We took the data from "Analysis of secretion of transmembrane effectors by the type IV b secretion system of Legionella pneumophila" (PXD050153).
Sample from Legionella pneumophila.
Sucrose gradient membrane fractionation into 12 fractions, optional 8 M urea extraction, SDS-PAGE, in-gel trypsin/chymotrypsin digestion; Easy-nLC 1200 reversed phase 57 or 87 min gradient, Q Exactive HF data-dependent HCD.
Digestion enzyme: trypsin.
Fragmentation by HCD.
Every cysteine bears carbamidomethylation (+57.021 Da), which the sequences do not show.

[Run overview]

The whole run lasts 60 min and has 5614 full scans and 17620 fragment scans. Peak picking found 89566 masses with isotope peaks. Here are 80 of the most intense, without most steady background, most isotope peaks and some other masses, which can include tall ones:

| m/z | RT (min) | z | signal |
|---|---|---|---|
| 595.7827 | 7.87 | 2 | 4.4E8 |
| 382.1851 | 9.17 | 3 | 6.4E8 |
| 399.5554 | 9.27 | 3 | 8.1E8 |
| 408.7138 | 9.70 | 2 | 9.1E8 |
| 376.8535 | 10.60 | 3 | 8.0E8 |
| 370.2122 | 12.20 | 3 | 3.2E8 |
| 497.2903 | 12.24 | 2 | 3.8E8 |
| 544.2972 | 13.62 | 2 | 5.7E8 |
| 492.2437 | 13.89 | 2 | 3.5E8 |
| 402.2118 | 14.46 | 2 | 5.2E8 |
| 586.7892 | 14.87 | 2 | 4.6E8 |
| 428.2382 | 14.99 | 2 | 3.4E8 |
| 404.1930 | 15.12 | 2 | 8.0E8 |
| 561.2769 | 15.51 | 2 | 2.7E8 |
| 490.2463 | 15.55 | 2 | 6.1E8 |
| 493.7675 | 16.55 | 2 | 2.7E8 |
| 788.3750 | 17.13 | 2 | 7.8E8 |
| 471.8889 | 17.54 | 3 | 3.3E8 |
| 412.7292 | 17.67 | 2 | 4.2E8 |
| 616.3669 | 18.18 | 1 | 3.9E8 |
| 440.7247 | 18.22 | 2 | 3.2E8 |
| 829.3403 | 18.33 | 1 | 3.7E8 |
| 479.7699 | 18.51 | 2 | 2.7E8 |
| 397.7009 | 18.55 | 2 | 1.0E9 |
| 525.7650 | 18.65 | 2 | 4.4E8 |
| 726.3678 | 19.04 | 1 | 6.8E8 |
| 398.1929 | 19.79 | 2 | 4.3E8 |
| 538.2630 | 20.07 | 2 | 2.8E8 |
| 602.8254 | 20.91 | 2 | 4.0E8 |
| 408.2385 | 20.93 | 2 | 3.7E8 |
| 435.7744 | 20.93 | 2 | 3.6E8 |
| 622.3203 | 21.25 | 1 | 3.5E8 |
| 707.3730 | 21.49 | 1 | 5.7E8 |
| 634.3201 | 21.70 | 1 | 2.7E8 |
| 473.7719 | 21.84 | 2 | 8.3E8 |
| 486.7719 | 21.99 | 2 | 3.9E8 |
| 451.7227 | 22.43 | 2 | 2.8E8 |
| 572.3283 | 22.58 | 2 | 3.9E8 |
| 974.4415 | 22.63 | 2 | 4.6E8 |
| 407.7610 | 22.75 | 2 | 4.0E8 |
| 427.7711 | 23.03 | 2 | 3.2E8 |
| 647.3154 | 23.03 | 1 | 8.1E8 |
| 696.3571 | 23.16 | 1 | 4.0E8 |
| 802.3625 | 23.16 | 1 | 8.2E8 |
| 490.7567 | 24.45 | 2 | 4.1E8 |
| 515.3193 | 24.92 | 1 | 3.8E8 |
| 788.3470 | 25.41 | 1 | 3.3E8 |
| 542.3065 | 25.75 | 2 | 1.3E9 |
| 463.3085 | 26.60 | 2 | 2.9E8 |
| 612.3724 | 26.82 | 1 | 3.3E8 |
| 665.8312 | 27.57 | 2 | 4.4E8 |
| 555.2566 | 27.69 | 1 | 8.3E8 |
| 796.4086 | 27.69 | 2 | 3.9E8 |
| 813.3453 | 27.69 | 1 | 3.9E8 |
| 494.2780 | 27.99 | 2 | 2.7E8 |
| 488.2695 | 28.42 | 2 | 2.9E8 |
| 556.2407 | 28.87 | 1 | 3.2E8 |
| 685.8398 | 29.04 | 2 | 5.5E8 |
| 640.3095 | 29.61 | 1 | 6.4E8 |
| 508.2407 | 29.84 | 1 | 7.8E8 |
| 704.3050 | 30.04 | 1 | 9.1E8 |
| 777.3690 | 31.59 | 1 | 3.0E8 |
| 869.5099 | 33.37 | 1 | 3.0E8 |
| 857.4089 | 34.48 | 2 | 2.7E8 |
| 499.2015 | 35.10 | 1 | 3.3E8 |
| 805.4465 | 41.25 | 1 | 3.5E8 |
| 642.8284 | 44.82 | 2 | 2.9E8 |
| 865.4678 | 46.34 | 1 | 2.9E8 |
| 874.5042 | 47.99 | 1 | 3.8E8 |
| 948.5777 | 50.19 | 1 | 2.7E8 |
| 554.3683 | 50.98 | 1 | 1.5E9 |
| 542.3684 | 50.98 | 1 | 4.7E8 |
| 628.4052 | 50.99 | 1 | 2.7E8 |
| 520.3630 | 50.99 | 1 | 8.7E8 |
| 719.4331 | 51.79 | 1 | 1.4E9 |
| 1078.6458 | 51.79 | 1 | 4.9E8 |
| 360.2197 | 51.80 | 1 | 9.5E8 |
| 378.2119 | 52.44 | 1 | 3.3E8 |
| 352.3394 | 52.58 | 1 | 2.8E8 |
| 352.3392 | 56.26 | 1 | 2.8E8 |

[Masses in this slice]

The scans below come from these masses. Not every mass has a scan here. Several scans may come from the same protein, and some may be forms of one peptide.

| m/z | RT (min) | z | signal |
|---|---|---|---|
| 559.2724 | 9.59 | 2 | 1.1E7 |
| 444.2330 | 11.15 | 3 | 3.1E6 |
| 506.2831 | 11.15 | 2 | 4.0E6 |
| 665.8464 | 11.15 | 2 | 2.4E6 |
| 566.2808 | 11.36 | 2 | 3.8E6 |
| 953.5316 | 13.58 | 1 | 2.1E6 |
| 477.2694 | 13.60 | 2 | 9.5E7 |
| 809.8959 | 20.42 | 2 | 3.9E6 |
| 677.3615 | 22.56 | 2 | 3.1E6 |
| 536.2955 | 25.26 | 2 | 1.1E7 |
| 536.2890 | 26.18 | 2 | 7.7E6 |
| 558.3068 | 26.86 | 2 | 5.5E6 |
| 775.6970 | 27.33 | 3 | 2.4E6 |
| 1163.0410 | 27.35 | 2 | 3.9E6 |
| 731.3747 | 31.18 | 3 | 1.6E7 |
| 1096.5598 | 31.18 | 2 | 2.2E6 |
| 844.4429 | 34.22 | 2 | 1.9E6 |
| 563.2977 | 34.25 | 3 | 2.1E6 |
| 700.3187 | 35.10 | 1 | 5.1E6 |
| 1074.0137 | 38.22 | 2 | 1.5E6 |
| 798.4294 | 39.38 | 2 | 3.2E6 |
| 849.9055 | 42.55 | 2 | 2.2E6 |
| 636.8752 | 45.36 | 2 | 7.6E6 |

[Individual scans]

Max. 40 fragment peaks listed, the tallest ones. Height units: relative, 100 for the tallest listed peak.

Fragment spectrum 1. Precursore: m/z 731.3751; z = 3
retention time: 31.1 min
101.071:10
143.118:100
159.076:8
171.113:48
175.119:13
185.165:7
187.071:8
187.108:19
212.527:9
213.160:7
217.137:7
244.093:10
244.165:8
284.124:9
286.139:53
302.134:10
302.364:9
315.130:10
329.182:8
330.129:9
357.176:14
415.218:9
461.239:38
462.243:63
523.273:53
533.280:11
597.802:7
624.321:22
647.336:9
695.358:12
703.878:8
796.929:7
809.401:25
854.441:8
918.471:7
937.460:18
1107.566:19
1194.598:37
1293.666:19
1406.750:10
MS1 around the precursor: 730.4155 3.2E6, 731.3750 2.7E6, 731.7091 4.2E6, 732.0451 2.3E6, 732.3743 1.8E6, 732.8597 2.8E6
Proposed peptide: GLDAQDSVIVSGLQNATPNHR
Confidence in the match: 99%
From: Efflux RND transporter periplasmic adaptor subunit (lmxE, Q8RNR1)
Matched peaks:
101.071,immonium Q
143.118,a2
159.076,internal DA-CO
171.113,b2
175.119,y1
185.165,internal VI-CO
187.071,internal DA
187.108,internal SV
213.160,internal VI
244.093,internal QD
284.124,internal DSV-H2O
286.139,b3
302.134,internal DSV
315.130,internal DAQ
329.182,a4
357.176,b4
415.218,internal DSVI
523.273,y4
597.802,y11 2+
624.321,y5
647.336,y12 2+
695.358,y6
703.878,y13 2+
796.929,y15 2+
809.401,y7
854.441,y16 2+
918.471,y17 2+
937.460,y8
1107.566,y10
1194.598,y11
1293.666,y12
1406.750,y13

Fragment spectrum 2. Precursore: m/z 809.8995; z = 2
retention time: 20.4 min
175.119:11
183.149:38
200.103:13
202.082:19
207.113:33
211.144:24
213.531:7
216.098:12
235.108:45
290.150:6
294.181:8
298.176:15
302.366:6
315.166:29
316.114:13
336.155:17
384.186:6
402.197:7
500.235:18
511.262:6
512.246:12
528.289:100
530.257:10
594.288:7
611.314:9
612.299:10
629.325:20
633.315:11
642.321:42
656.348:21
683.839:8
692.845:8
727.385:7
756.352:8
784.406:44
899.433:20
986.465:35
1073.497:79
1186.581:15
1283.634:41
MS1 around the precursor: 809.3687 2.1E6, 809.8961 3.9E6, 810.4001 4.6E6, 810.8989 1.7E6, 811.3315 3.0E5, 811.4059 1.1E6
Proposed peptide: SFTPLSSDGAQPQQR
Confidence in the match: 90%
From: DotU family type IV/VI secretion system protein (C3928_02970, A0A2S6F5V5)
Matched peaks:
175.119,y1
183.149,internal PL-CO
200.103,internal AQ
207.113,a2
211.144,internal PL
235.108,b2
298.176,internal PLS
336.155,b3
500.235,internal PLSSD
511.262,y4-NH3
528.289,y4
642.321,y12 2+
656.348,y5
683.839,y13-H2O 2+
692.845,y13 2+
727.385,y6
784.406,y7
899.433,y8
986.465,y9
1073.497,y10
1186.581,y11
1283.634,y12

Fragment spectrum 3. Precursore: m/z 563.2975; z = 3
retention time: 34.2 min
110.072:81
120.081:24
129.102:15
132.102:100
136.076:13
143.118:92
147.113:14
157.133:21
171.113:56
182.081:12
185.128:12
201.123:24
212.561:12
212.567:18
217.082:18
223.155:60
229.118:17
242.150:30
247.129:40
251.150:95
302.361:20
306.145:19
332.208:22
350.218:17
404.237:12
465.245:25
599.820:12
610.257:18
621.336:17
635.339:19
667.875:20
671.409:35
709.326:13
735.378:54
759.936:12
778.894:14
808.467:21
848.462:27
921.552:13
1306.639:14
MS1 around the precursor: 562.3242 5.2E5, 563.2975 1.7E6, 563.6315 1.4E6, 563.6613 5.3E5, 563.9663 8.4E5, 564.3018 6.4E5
Proposed peptide: HLVDVGNLVGHGAATDL
Confidence in the match: 99%
From: Efflux RND transporter periplasmic adaptor subunit (lmxE, Q8RNR1)
Matched peaks:
110.072,immonium H
132.102,y1
217.082,internal TD
223.155,a2
229.118,y2-H2O
247.129,y2
251.150,b2
332.208,b3-H2O
350.218,b3
465.245,b4
599.820,b12 2+
621.336,b6
635.339,b13 2+
735.378,b7
778.894,b16 2+
848.462,b8

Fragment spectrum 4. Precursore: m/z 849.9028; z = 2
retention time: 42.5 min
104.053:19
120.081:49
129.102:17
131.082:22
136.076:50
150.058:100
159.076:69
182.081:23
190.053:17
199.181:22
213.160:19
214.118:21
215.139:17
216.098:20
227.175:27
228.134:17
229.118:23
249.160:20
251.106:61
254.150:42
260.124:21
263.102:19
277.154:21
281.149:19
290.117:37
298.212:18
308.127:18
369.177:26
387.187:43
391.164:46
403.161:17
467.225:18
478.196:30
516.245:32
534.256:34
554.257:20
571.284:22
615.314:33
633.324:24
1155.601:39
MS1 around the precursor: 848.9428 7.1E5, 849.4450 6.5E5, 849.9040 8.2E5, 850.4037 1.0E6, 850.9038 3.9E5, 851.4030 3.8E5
Proposed peptide: GTLDFVNTGLNASTGTM
Confidence in the match: 90%
From: Efflux RND transporter periplasmic adaptor subunit (lmxE, Q8RNR1)
Matched peaks:
104.053,immonium M
120.081,immonium F
131.082,a2
150.058,y1
159.076,b2
214.118,internal VN
215.139,internal TL
216.098,internal NT
228.134,internal LN
229.118,internal LD
251.106,y2
254.150,b3-H2O
260.124,internal AST
263.102,internal DF
290.117,y3-H2O
308.127,y3
369.177,b4-H2O
387.187,b4
391.164,y4-H2O
478.196,y5-H2O
516.245,b5-H2O
534.256,b5
615.314,b6-H2O
633.324,b6

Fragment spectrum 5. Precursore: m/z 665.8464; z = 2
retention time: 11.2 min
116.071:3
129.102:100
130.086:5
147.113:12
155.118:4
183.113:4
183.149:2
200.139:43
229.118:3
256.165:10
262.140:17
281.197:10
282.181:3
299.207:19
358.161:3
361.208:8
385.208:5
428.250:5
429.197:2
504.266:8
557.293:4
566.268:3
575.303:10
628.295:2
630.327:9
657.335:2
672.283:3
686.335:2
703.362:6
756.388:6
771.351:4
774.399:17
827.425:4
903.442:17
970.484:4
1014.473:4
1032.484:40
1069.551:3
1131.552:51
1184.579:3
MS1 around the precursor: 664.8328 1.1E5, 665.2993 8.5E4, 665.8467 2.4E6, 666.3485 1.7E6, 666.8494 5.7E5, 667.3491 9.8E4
Proposed peptide: AKVEEAQAE(+14.02)VDK
Confidence in the match: 90%
From: Efflux RND transporter periplasmic adaptor subunit (lmxE, Q8RNR1)
Matched peaks:
129.102,y1-H2O
130.086,y1-NH3
147.113,y1
183.113,b2-NH3
200.139,b2
229.118,internal VE
262.140,y2
281.197,b3-H2O
282.181,b3-NH3
299.207,b3
358.161,internal VEE
361.208,y3
428.250,b4
429.197,internal VEEA
504.266,y4
557.293,b5
575.303,y5
630.327,y11 2+
657.335,parent-NH3 2+
686.335,y6-NH3
703.362,y6
756.388,b7
774.399,y7
827.425,b8
903.442,y8
970.484,b9
1014.473,y9-H2O
1032.484,y9
1069.551,b10
1131.552,y10
1184.579,b11

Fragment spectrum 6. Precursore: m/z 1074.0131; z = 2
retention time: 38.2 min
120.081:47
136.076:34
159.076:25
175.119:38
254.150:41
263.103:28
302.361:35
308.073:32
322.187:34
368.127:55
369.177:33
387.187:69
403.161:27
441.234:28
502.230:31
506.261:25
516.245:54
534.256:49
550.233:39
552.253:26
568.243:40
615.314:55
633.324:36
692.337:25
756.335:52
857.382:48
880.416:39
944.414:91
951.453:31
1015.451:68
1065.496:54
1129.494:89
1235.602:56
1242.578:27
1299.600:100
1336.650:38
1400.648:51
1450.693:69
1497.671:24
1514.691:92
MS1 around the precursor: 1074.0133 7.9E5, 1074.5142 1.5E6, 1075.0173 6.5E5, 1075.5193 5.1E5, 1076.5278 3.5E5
Against scan 4, this peptide measures about 448.22 Da heavier. Recurring here: scan 4's b2, b4, b5 and b6. Moved by the same mass: that scan's y3 to 756.335 (y6 here).
Proposed peptide: GTLDFVNTGLNASTGTM(+15.99)EFR
Confidence in the match: 99%
From: Efflux RND transporter periplasmic adaptor subunit (lmxE, Q8RNR1)
Matched peaks:
120.081,immonium F
159.076,b2
175.119,y1
254.150,b3-H2O
263.103,internal DF
322.187,y2
369.177,b4-H2O
387.187,b4
506.261,a5
516.245,b5-H2O
534.256,b5
615.314,b6-H2O
633.324,b6
692.337,y6-CH4SO
756.335,y6
857.382,y7
880.416,y8-CH4SO
944.414,y8
951.453,y9-CH4SO
1015.451,y9
1065.496,parent-NH3 2+
1129.494,y10
1235.602,y12-CH4SO
1242.578,y11
1299.600,y12
1336.650,y13-CH4SO
1400.648,y13
1450.693,y14-CH4SO
1497.671,y14-NH3
1514.691,y14

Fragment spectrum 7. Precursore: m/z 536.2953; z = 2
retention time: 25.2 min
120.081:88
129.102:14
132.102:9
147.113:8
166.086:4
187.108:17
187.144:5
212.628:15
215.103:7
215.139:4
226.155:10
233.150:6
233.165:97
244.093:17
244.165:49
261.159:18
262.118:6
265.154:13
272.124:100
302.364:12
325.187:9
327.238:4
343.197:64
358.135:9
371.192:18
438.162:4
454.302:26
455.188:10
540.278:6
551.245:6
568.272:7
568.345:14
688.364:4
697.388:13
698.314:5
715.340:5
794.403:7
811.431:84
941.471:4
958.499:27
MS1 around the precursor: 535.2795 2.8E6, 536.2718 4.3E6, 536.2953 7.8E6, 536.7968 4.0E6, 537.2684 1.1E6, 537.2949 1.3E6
Proposed peptide: LFNENPLPK
Confidence in the match: 99%
From: DotU family type IV/VI secretion system protein (C3928_02970, A0A2S6F5V5)
Matched peaks:
120.081,immonium F
129.102,y1-H2O
147.113,y1
226.155,y2-H2O
233.165,a2
244.093,internal NE
244.165,y2
261.159,b2
262.118,internal FN
325.187,internal NPL
358.135,internal NEN
454.302,y4
455.188,internal NENP
568.345,y5
697.388,y6
698.314,b6-NH3
715.340,b6
794.403,y7-NH3
811.431,y7
941.471,y8-NH3
958.499,y8

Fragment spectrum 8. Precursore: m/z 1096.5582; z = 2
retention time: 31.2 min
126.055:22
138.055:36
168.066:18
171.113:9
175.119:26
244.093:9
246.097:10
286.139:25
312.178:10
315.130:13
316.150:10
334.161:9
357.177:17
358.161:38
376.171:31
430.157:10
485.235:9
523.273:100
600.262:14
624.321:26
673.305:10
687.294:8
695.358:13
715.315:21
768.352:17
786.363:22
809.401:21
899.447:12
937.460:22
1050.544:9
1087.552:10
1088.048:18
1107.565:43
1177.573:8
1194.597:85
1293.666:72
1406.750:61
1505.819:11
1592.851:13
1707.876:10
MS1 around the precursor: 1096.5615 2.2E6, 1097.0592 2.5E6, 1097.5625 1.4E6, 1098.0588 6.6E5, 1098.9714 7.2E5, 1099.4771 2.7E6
Same neutral mass as scan 1, in a different charge state and at about the same time. The peaks in common include that scan's y5, y6, y7, y8, y10, y11, y12 and y13.
Proposed peptide: GLDAQDSVIVSGLQNATPNHR
Confidence in the match: 99%
From: Efflux RND transporter periplasmic adaptor subunit (lmxE, Q8RNR1)
Matched peaks:
171.113,b2
175.119,y1
244.093,internal QD
286.139,b3
312.178,y2
315.130,internal DAQ
357.177,b4
430.157,internal DAQD
485.235,b5
523.273,y4
600.262,b6
624.321,y5
687.294,b7
695.358,y6
768.352,b8-H2O
786.363,b8
809.401,y7
899.447,b9
937.460,y8
1050.544,y9
1087.552,parent-H2O 2+
1088.048,parent-NH3 2+
1107.565,y10
1177.573,y11-NH3
1194.597,y11
1293.666,y12
1406.750,y13
1505.819,y14
1592.851,y15
1707.876,y16

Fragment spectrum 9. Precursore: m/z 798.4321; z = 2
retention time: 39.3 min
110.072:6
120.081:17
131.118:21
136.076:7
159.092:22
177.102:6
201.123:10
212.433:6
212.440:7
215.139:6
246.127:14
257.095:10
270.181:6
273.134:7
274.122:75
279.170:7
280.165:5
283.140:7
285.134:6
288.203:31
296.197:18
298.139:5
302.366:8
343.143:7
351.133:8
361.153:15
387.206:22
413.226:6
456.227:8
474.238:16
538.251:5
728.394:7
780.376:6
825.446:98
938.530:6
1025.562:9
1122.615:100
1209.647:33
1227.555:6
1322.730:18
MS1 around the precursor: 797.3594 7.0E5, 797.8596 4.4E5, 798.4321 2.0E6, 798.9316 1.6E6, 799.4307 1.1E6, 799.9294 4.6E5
Proposed peptide: LCLSPSLPPVEDIR
Confidence in the match: 90%
From: DotU family type IV/VI secretion system protein (C3928_02970, A0A2S6F5V5)
Matched peaks:
201.123,internal LS
246.127,a2
274.122,b2
288.203,y2
343.143,internal CLS-H2O
361.153,internal CLS
387.206,b3
413.226,y7 2+
456.227,b4-H2O
474.238,b4
538.251,internal PPVED
728.394,y6
825.446,y7
938.530,y8
1025.562,y9
1122.615,y10
1209.647,y11
1322.730,y12

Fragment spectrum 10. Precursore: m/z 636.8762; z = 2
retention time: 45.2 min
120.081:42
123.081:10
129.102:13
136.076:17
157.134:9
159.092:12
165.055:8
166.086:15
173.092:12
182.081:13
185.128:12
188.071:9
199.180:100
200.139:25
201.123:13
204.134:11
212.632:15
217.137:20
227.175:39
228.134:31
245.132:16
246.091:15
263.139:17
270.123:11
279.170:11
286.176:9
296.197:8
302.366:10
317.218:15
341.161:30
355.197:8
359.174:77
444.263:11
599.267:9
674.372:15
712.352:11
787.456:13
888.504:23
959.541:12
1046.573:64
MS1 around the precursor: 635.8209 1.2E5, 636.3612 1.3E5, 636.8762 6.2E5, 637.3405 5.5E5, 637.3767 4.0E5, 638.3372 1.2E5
Proposed peptide: LLSATIDEILGK
Confidence in the match: 99%
From: DotU family type IV/VI secretion system protein (C3928_02970, A0A2S6F5V5)
Matched peaks:
129.102,y1-H2O
199.180,a2
204.134,y2
227.175,b2
286.176,internal ATI
296.197,b3-H2O
317.218,y3
674.372,y6
787.456,y7
888.504,y8
959.541,y9
1046.573,y10

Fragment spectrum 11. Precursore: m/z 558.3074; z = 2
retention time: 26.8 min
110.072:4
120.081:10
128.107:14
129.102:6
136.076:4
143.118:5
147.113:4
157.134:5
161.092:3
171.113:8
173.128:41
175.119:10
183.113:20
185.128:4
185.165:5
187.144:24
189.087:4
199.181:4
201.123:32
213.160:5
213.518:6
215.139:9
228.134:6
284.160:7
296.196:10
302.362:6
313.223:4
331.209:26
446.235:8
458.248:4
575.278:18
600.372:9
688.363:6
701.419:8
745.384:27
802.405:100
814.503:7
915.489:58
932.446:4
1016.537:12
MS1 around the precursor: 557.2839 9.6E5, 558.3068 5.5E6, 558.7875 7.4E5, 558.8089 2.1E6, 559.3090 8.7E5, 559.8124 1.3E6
Proposed peptide: VTLGGLEN(+0.98)GVR
Confidence in the match: 99%
From: Efflux RND transporter periplasmic adaptor subunit (lmxE, Q8RNR1)
Matched peaks:
143.118,internal LG-CO
171.113,internal LG
173.128,a2
175.119,y1
183.113,b2-H2O
187.144,internal TL-CO
201.123,b2
215.139,internal TL
228.134,internal LGG
296.196,b3-H2O
331.209,y3
446.235,y4
458.248,y9 2+
575.278,y5
688.363,y6
745.384,y7
802.405,y8
915.489,y9
1016.537,y10

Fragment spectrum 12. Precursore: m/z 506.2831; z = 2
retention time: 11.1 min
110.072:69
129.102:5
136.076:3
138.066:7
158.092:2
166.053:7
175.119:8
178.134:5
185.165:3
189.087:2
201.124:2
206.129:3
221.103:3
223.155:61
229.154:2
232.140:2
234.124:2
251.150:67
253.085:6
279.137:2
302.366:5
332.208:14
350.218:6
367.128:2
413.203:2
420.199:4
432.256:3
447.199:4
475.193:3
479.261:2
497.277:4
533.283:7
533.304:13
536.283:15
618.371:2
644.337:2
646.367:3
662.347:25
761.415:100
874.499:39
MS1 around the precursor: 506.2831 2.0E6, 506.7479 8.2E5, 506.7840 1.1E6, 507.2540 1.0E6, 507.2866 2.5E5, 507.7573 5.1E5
Proposed peptide: HLVETTVGR
Confidence in the match: 99%
From: DNA-directed RNA polymerase subunit beta' (rpoC, Q5ZYP9)
Matched peaks:
110.072,immonium H
158.092,y1-NH3
175.119,y1
201.124,internal TV
223.155,a2
232.140,y2
251.150,b2
332.208,b3-H2O
350.218,b3
432.256,y4
479.261,b4
497.277,parent-H2O 2+
533.304,y5
644.337,y6-H2O
662.347,y6
761.415,y7
874.499,y8

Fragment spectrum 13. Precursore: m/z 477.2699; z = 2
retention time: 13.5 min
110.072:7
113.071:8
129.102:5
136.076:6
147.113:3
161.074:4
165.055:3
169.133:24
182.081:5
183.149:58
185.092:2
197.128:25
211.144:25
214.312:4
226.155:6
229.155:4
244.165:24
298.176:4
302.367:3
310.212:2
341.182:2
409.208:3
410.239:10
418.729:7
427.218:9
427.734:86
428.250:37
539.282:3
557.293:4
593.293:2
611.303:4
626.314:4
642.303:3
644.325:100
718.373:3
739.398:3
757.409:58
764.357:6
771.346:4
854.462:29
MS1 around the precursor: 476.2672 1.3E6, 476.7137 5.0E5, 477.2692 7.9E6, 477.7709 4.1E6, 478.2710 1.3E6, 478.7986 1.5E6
Proposed peptide: VPISEPSPK
Confidence in the match: 99%
From: Efflux RND transporter periplasmic adaptor subunit (lmxE, Q8RNR1)
Matched peaks:
129.102,y1-H2O
147.113,y1
169.133,a2
183.149,internal PI-CO
185.092,internal PS
197.128,b2
211.144,internal PI
226.155,y2-H2O
244.165,y2
298.176,internal PIS
310.212,b3
410.239,y4-H2O
418.729,y8-H2O 2+
427.218,internal PISE
427.734,y8 2+
428.250,y4
539.282,y5-H2O
557.293,y5
611.303,internal PISEPS
626.314,y6-H2O
644.325,y6
739.398,y7-H2O
757.409,y7
854.462,y8

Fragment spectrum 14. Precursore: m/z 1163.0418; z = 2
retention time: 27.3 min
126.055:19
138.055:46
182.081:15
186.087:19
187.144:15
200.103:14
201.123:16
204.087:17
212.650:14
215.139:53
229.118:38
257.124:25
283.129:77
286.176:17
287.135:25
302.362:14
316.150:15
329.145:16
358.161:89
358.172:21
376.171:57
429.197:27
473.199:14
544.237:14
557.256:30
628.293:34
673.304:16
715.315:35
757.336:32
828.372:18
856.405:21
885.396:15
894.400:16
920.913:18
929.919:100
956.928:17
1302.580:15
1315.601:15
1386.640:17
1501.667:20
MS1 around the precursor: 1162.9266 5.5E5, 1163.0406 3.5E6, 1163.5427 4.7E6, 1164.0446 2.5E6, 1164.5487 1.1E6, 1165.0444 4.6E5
Proposed peptide: VEEAQAEVDKSEADATNAAITY
Confidence in the match: 99%
From: Efflux RND transporter periplasmic adaptor subunit (lmxE, Q8RNR1)
Matched peaks:
182.081,y1
186.087,internal NA
187.144,internal IT-CO
200.103,internal AQ
201.123,a2
215.139,internal IT
229.118,b2
257.124,internal NAA
283.129,y2
286.176,internal AIT
287.135,internal ATN
329.145,internal EAQ
358.161,b3
358.172,internal ATNA
429.197,b4
557.256,b5
628.293,b6
757.336,b7
828.372,b16-H2O 2+
856.405,b8
885.396,b17-H2O 2+
894.400,b17 2+
920.913,b18-H2O 2+
929.919,b18 2+
956.928,b19-NH3 2+
1315.601,b12
1386.640,b13
1501.667,b14

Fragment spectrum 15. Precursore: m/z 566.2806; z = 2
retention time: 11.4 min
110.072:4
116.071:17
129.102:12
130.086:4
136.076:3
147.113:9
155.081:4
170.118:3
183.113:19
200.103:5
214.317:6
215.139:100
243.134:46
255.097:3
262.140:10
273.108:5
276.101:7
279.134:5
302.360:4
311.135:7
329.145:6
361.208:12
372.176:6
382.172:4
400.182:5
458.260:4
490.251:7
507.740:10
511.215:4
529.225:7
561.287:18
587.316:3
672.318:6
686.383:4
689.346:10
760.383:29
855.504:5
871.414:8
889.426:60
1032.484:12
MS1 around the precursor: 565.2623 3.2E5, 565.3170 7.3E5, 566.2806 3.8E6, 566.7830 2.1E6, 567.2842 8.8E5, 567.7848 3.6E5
Compared with scan 5, this peptide measures about 199.13 Da lighter. Shared peaks include that scan's y1, y2, y3 and y9.
Proposed peptide: VE(+14.02)EAQAEVDK
Confidence in the match: 90%
From: Efflux RND transporter periplasmic adaptor subunit (lmxE, Q8RNR1)
Matched peaks:
129.102,y1-H2O
130.086,y1-NH3
147.113,y1
200.103,internal AQ
215.139,a2
243.134,b2
255.097,internal E(+14.02)E-H2O
262.140,y2
273.108,internal E(+14.02)E
311.135,internal EAQ-H2O
329.145,internal EAQ
361.208,y3
372.176,b3
400.182,internal EAQA
490.251,y4
507.740,y9-H2O 2+
561.287,y5
672.318,y6-NH3
689.346,y6
760.383,y7
871.414,y8-H2O
889.426,y8
1032.484,y9

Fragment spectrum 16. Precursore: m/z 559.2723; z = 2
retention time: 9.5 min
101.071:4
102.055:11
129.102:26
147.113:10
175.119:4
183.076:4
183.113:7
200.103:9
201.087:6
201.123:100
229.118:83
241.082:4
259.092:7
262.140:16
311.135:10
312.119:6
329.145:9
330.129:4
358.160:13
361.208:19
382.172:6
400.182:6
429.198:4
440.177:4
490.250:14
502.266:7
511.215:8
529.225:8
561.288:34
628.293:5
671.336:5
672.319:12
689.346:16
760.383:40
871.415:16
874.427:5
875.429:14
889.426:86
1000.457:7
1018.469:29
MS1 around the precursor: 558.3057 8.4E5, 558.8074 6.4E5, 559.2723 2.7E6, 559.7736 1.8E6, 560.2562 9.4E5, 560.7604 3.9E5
Relative to scan 15, the neutral mass is about 14.02 Da lighter. Shared peaks include scan 15's y1, y2, y3, y4, y5, y6, y7 and y8. Shifted by that mass: scan 15's b2 to 229.118, b3 to 358.160, y9 to 1018.469.
Proposed peptide: VEEAQAEVDK
Confidence in the match: 99%
From: Efflux RND transporter periplasmic adaptor subunit (lmxE, Q8RNR1)
Matched peaks:
101.071,immonium Q
102.055,immonium E
129.102,y1-H2O
147.113,y1
183.076,internal EA-H2O
200.103,internal AQ
201.087,internal EA
201.123,a2
229.118,b2
241.082,internal EE-H2O
259.092,internal EE
262.140,y2
311.135,internal EAQ-H2O
312.119,internal EEA-H2O
329.145,internal EAQ
330.129,internal EEA
358.160,b3
361.208,y3
400.182,internal EAQA
429.198,b4
490.250,y4
561.288,y5
628.293,b6
671.336,y6-H2O
672.319,y6-NH3
689.346,y6
760.383,y7
871.415,y8-H2O
889.426,y8
1000.457,y9-H2O
1018.469,y9

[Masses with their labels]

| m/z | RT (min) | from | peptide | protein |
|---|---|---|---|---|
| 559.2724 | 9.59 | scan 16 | VEEAQAEVDK | lmxE |
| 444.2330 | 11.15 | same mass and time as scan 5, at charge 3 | AKVEEAQAE(+14.02)VDK | lmxE |
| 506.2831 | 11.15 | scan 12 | HLVETTVGR | rpoC |
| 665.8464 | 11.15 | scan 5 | AKVEEAQAE(+14.02)VDK | lmxE |
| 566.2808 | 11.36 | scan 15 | VE(+14.02)EAQAEVDK | lmxE |
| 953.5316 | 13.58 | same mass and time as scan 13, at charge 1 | VPISEPSPK | lmxE |
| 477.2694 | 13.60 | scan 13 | VPISEPSPK | lmxE |
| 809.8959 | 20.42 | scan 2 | SFTPLSSDGAQPQQR | DotU family type IV/VI secretion system protein (A0A2S6F5V5) |
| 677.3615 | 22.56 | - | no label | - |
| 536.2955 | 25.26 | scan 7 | LFNENPLPK | DotU family type IV/VI secretion system protein (A0A2S6F5V5) |
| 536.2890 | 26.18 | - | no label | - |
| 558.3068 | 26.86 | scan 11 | VTLGGLEN(+0.98)GVR | lmxE |
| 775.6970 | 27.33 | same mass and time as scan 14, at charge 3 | VEEAQAEVDKSEADATNAAITY | lmxE |
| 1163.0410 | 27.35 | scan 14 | VEEAQAEVDKSEADATNAAITY | lmxE |
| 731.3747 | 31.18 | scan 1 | GLDAQDSVIVSGLQNATPNHR | lmxE |
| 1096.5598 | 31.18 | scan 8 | GLDAQDSVIVSGLQNATPNHR | lmxE |
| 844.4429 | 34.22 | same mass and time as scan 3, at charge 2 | HLVDVGNLVGHGAATDL | lmxE |
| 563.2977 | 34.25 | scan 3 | HLVDVGNLVGHGAATDL | lmxE |
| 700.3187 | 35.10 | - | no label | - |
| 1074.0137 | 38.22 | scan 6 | GTLDFVNTGLNASTGTM(+15.99)EFR | lmxE |
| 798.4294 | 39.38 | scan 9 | LCLSPSLPPVEDIR | DotU family type IV/VI secretion system protein (A0A2S6F5V5) |
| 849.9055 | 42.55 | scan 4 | GTLDFVNTGLNASTGTM | lmxE |
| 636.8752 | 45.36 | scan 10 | LLSATIDEILGK | DotU family type IV/VI secretion system protein (A0A2S6F5V5) |

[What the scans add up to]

- Scans 1, 3, 4, 5, 6, 8, 11, 13, 14, 15 and 16: 9 peptides of Efflux RND transporter periplasmic adaptor subunit (lmxE, Q8RNR1). These scans cover residues 155-178, 194-210, 266-285, 305-313, 344-354 and 359-379 of its 388 residues.
- Scans 2, 7, 9 and 10: 4 peptides of DotU family type IV/VI secretion system protein (C3928_02970, A0A2S6F5V5). These scans cover residues 55-68, 98-109, 123-137 and 203-211 of its 261 residues.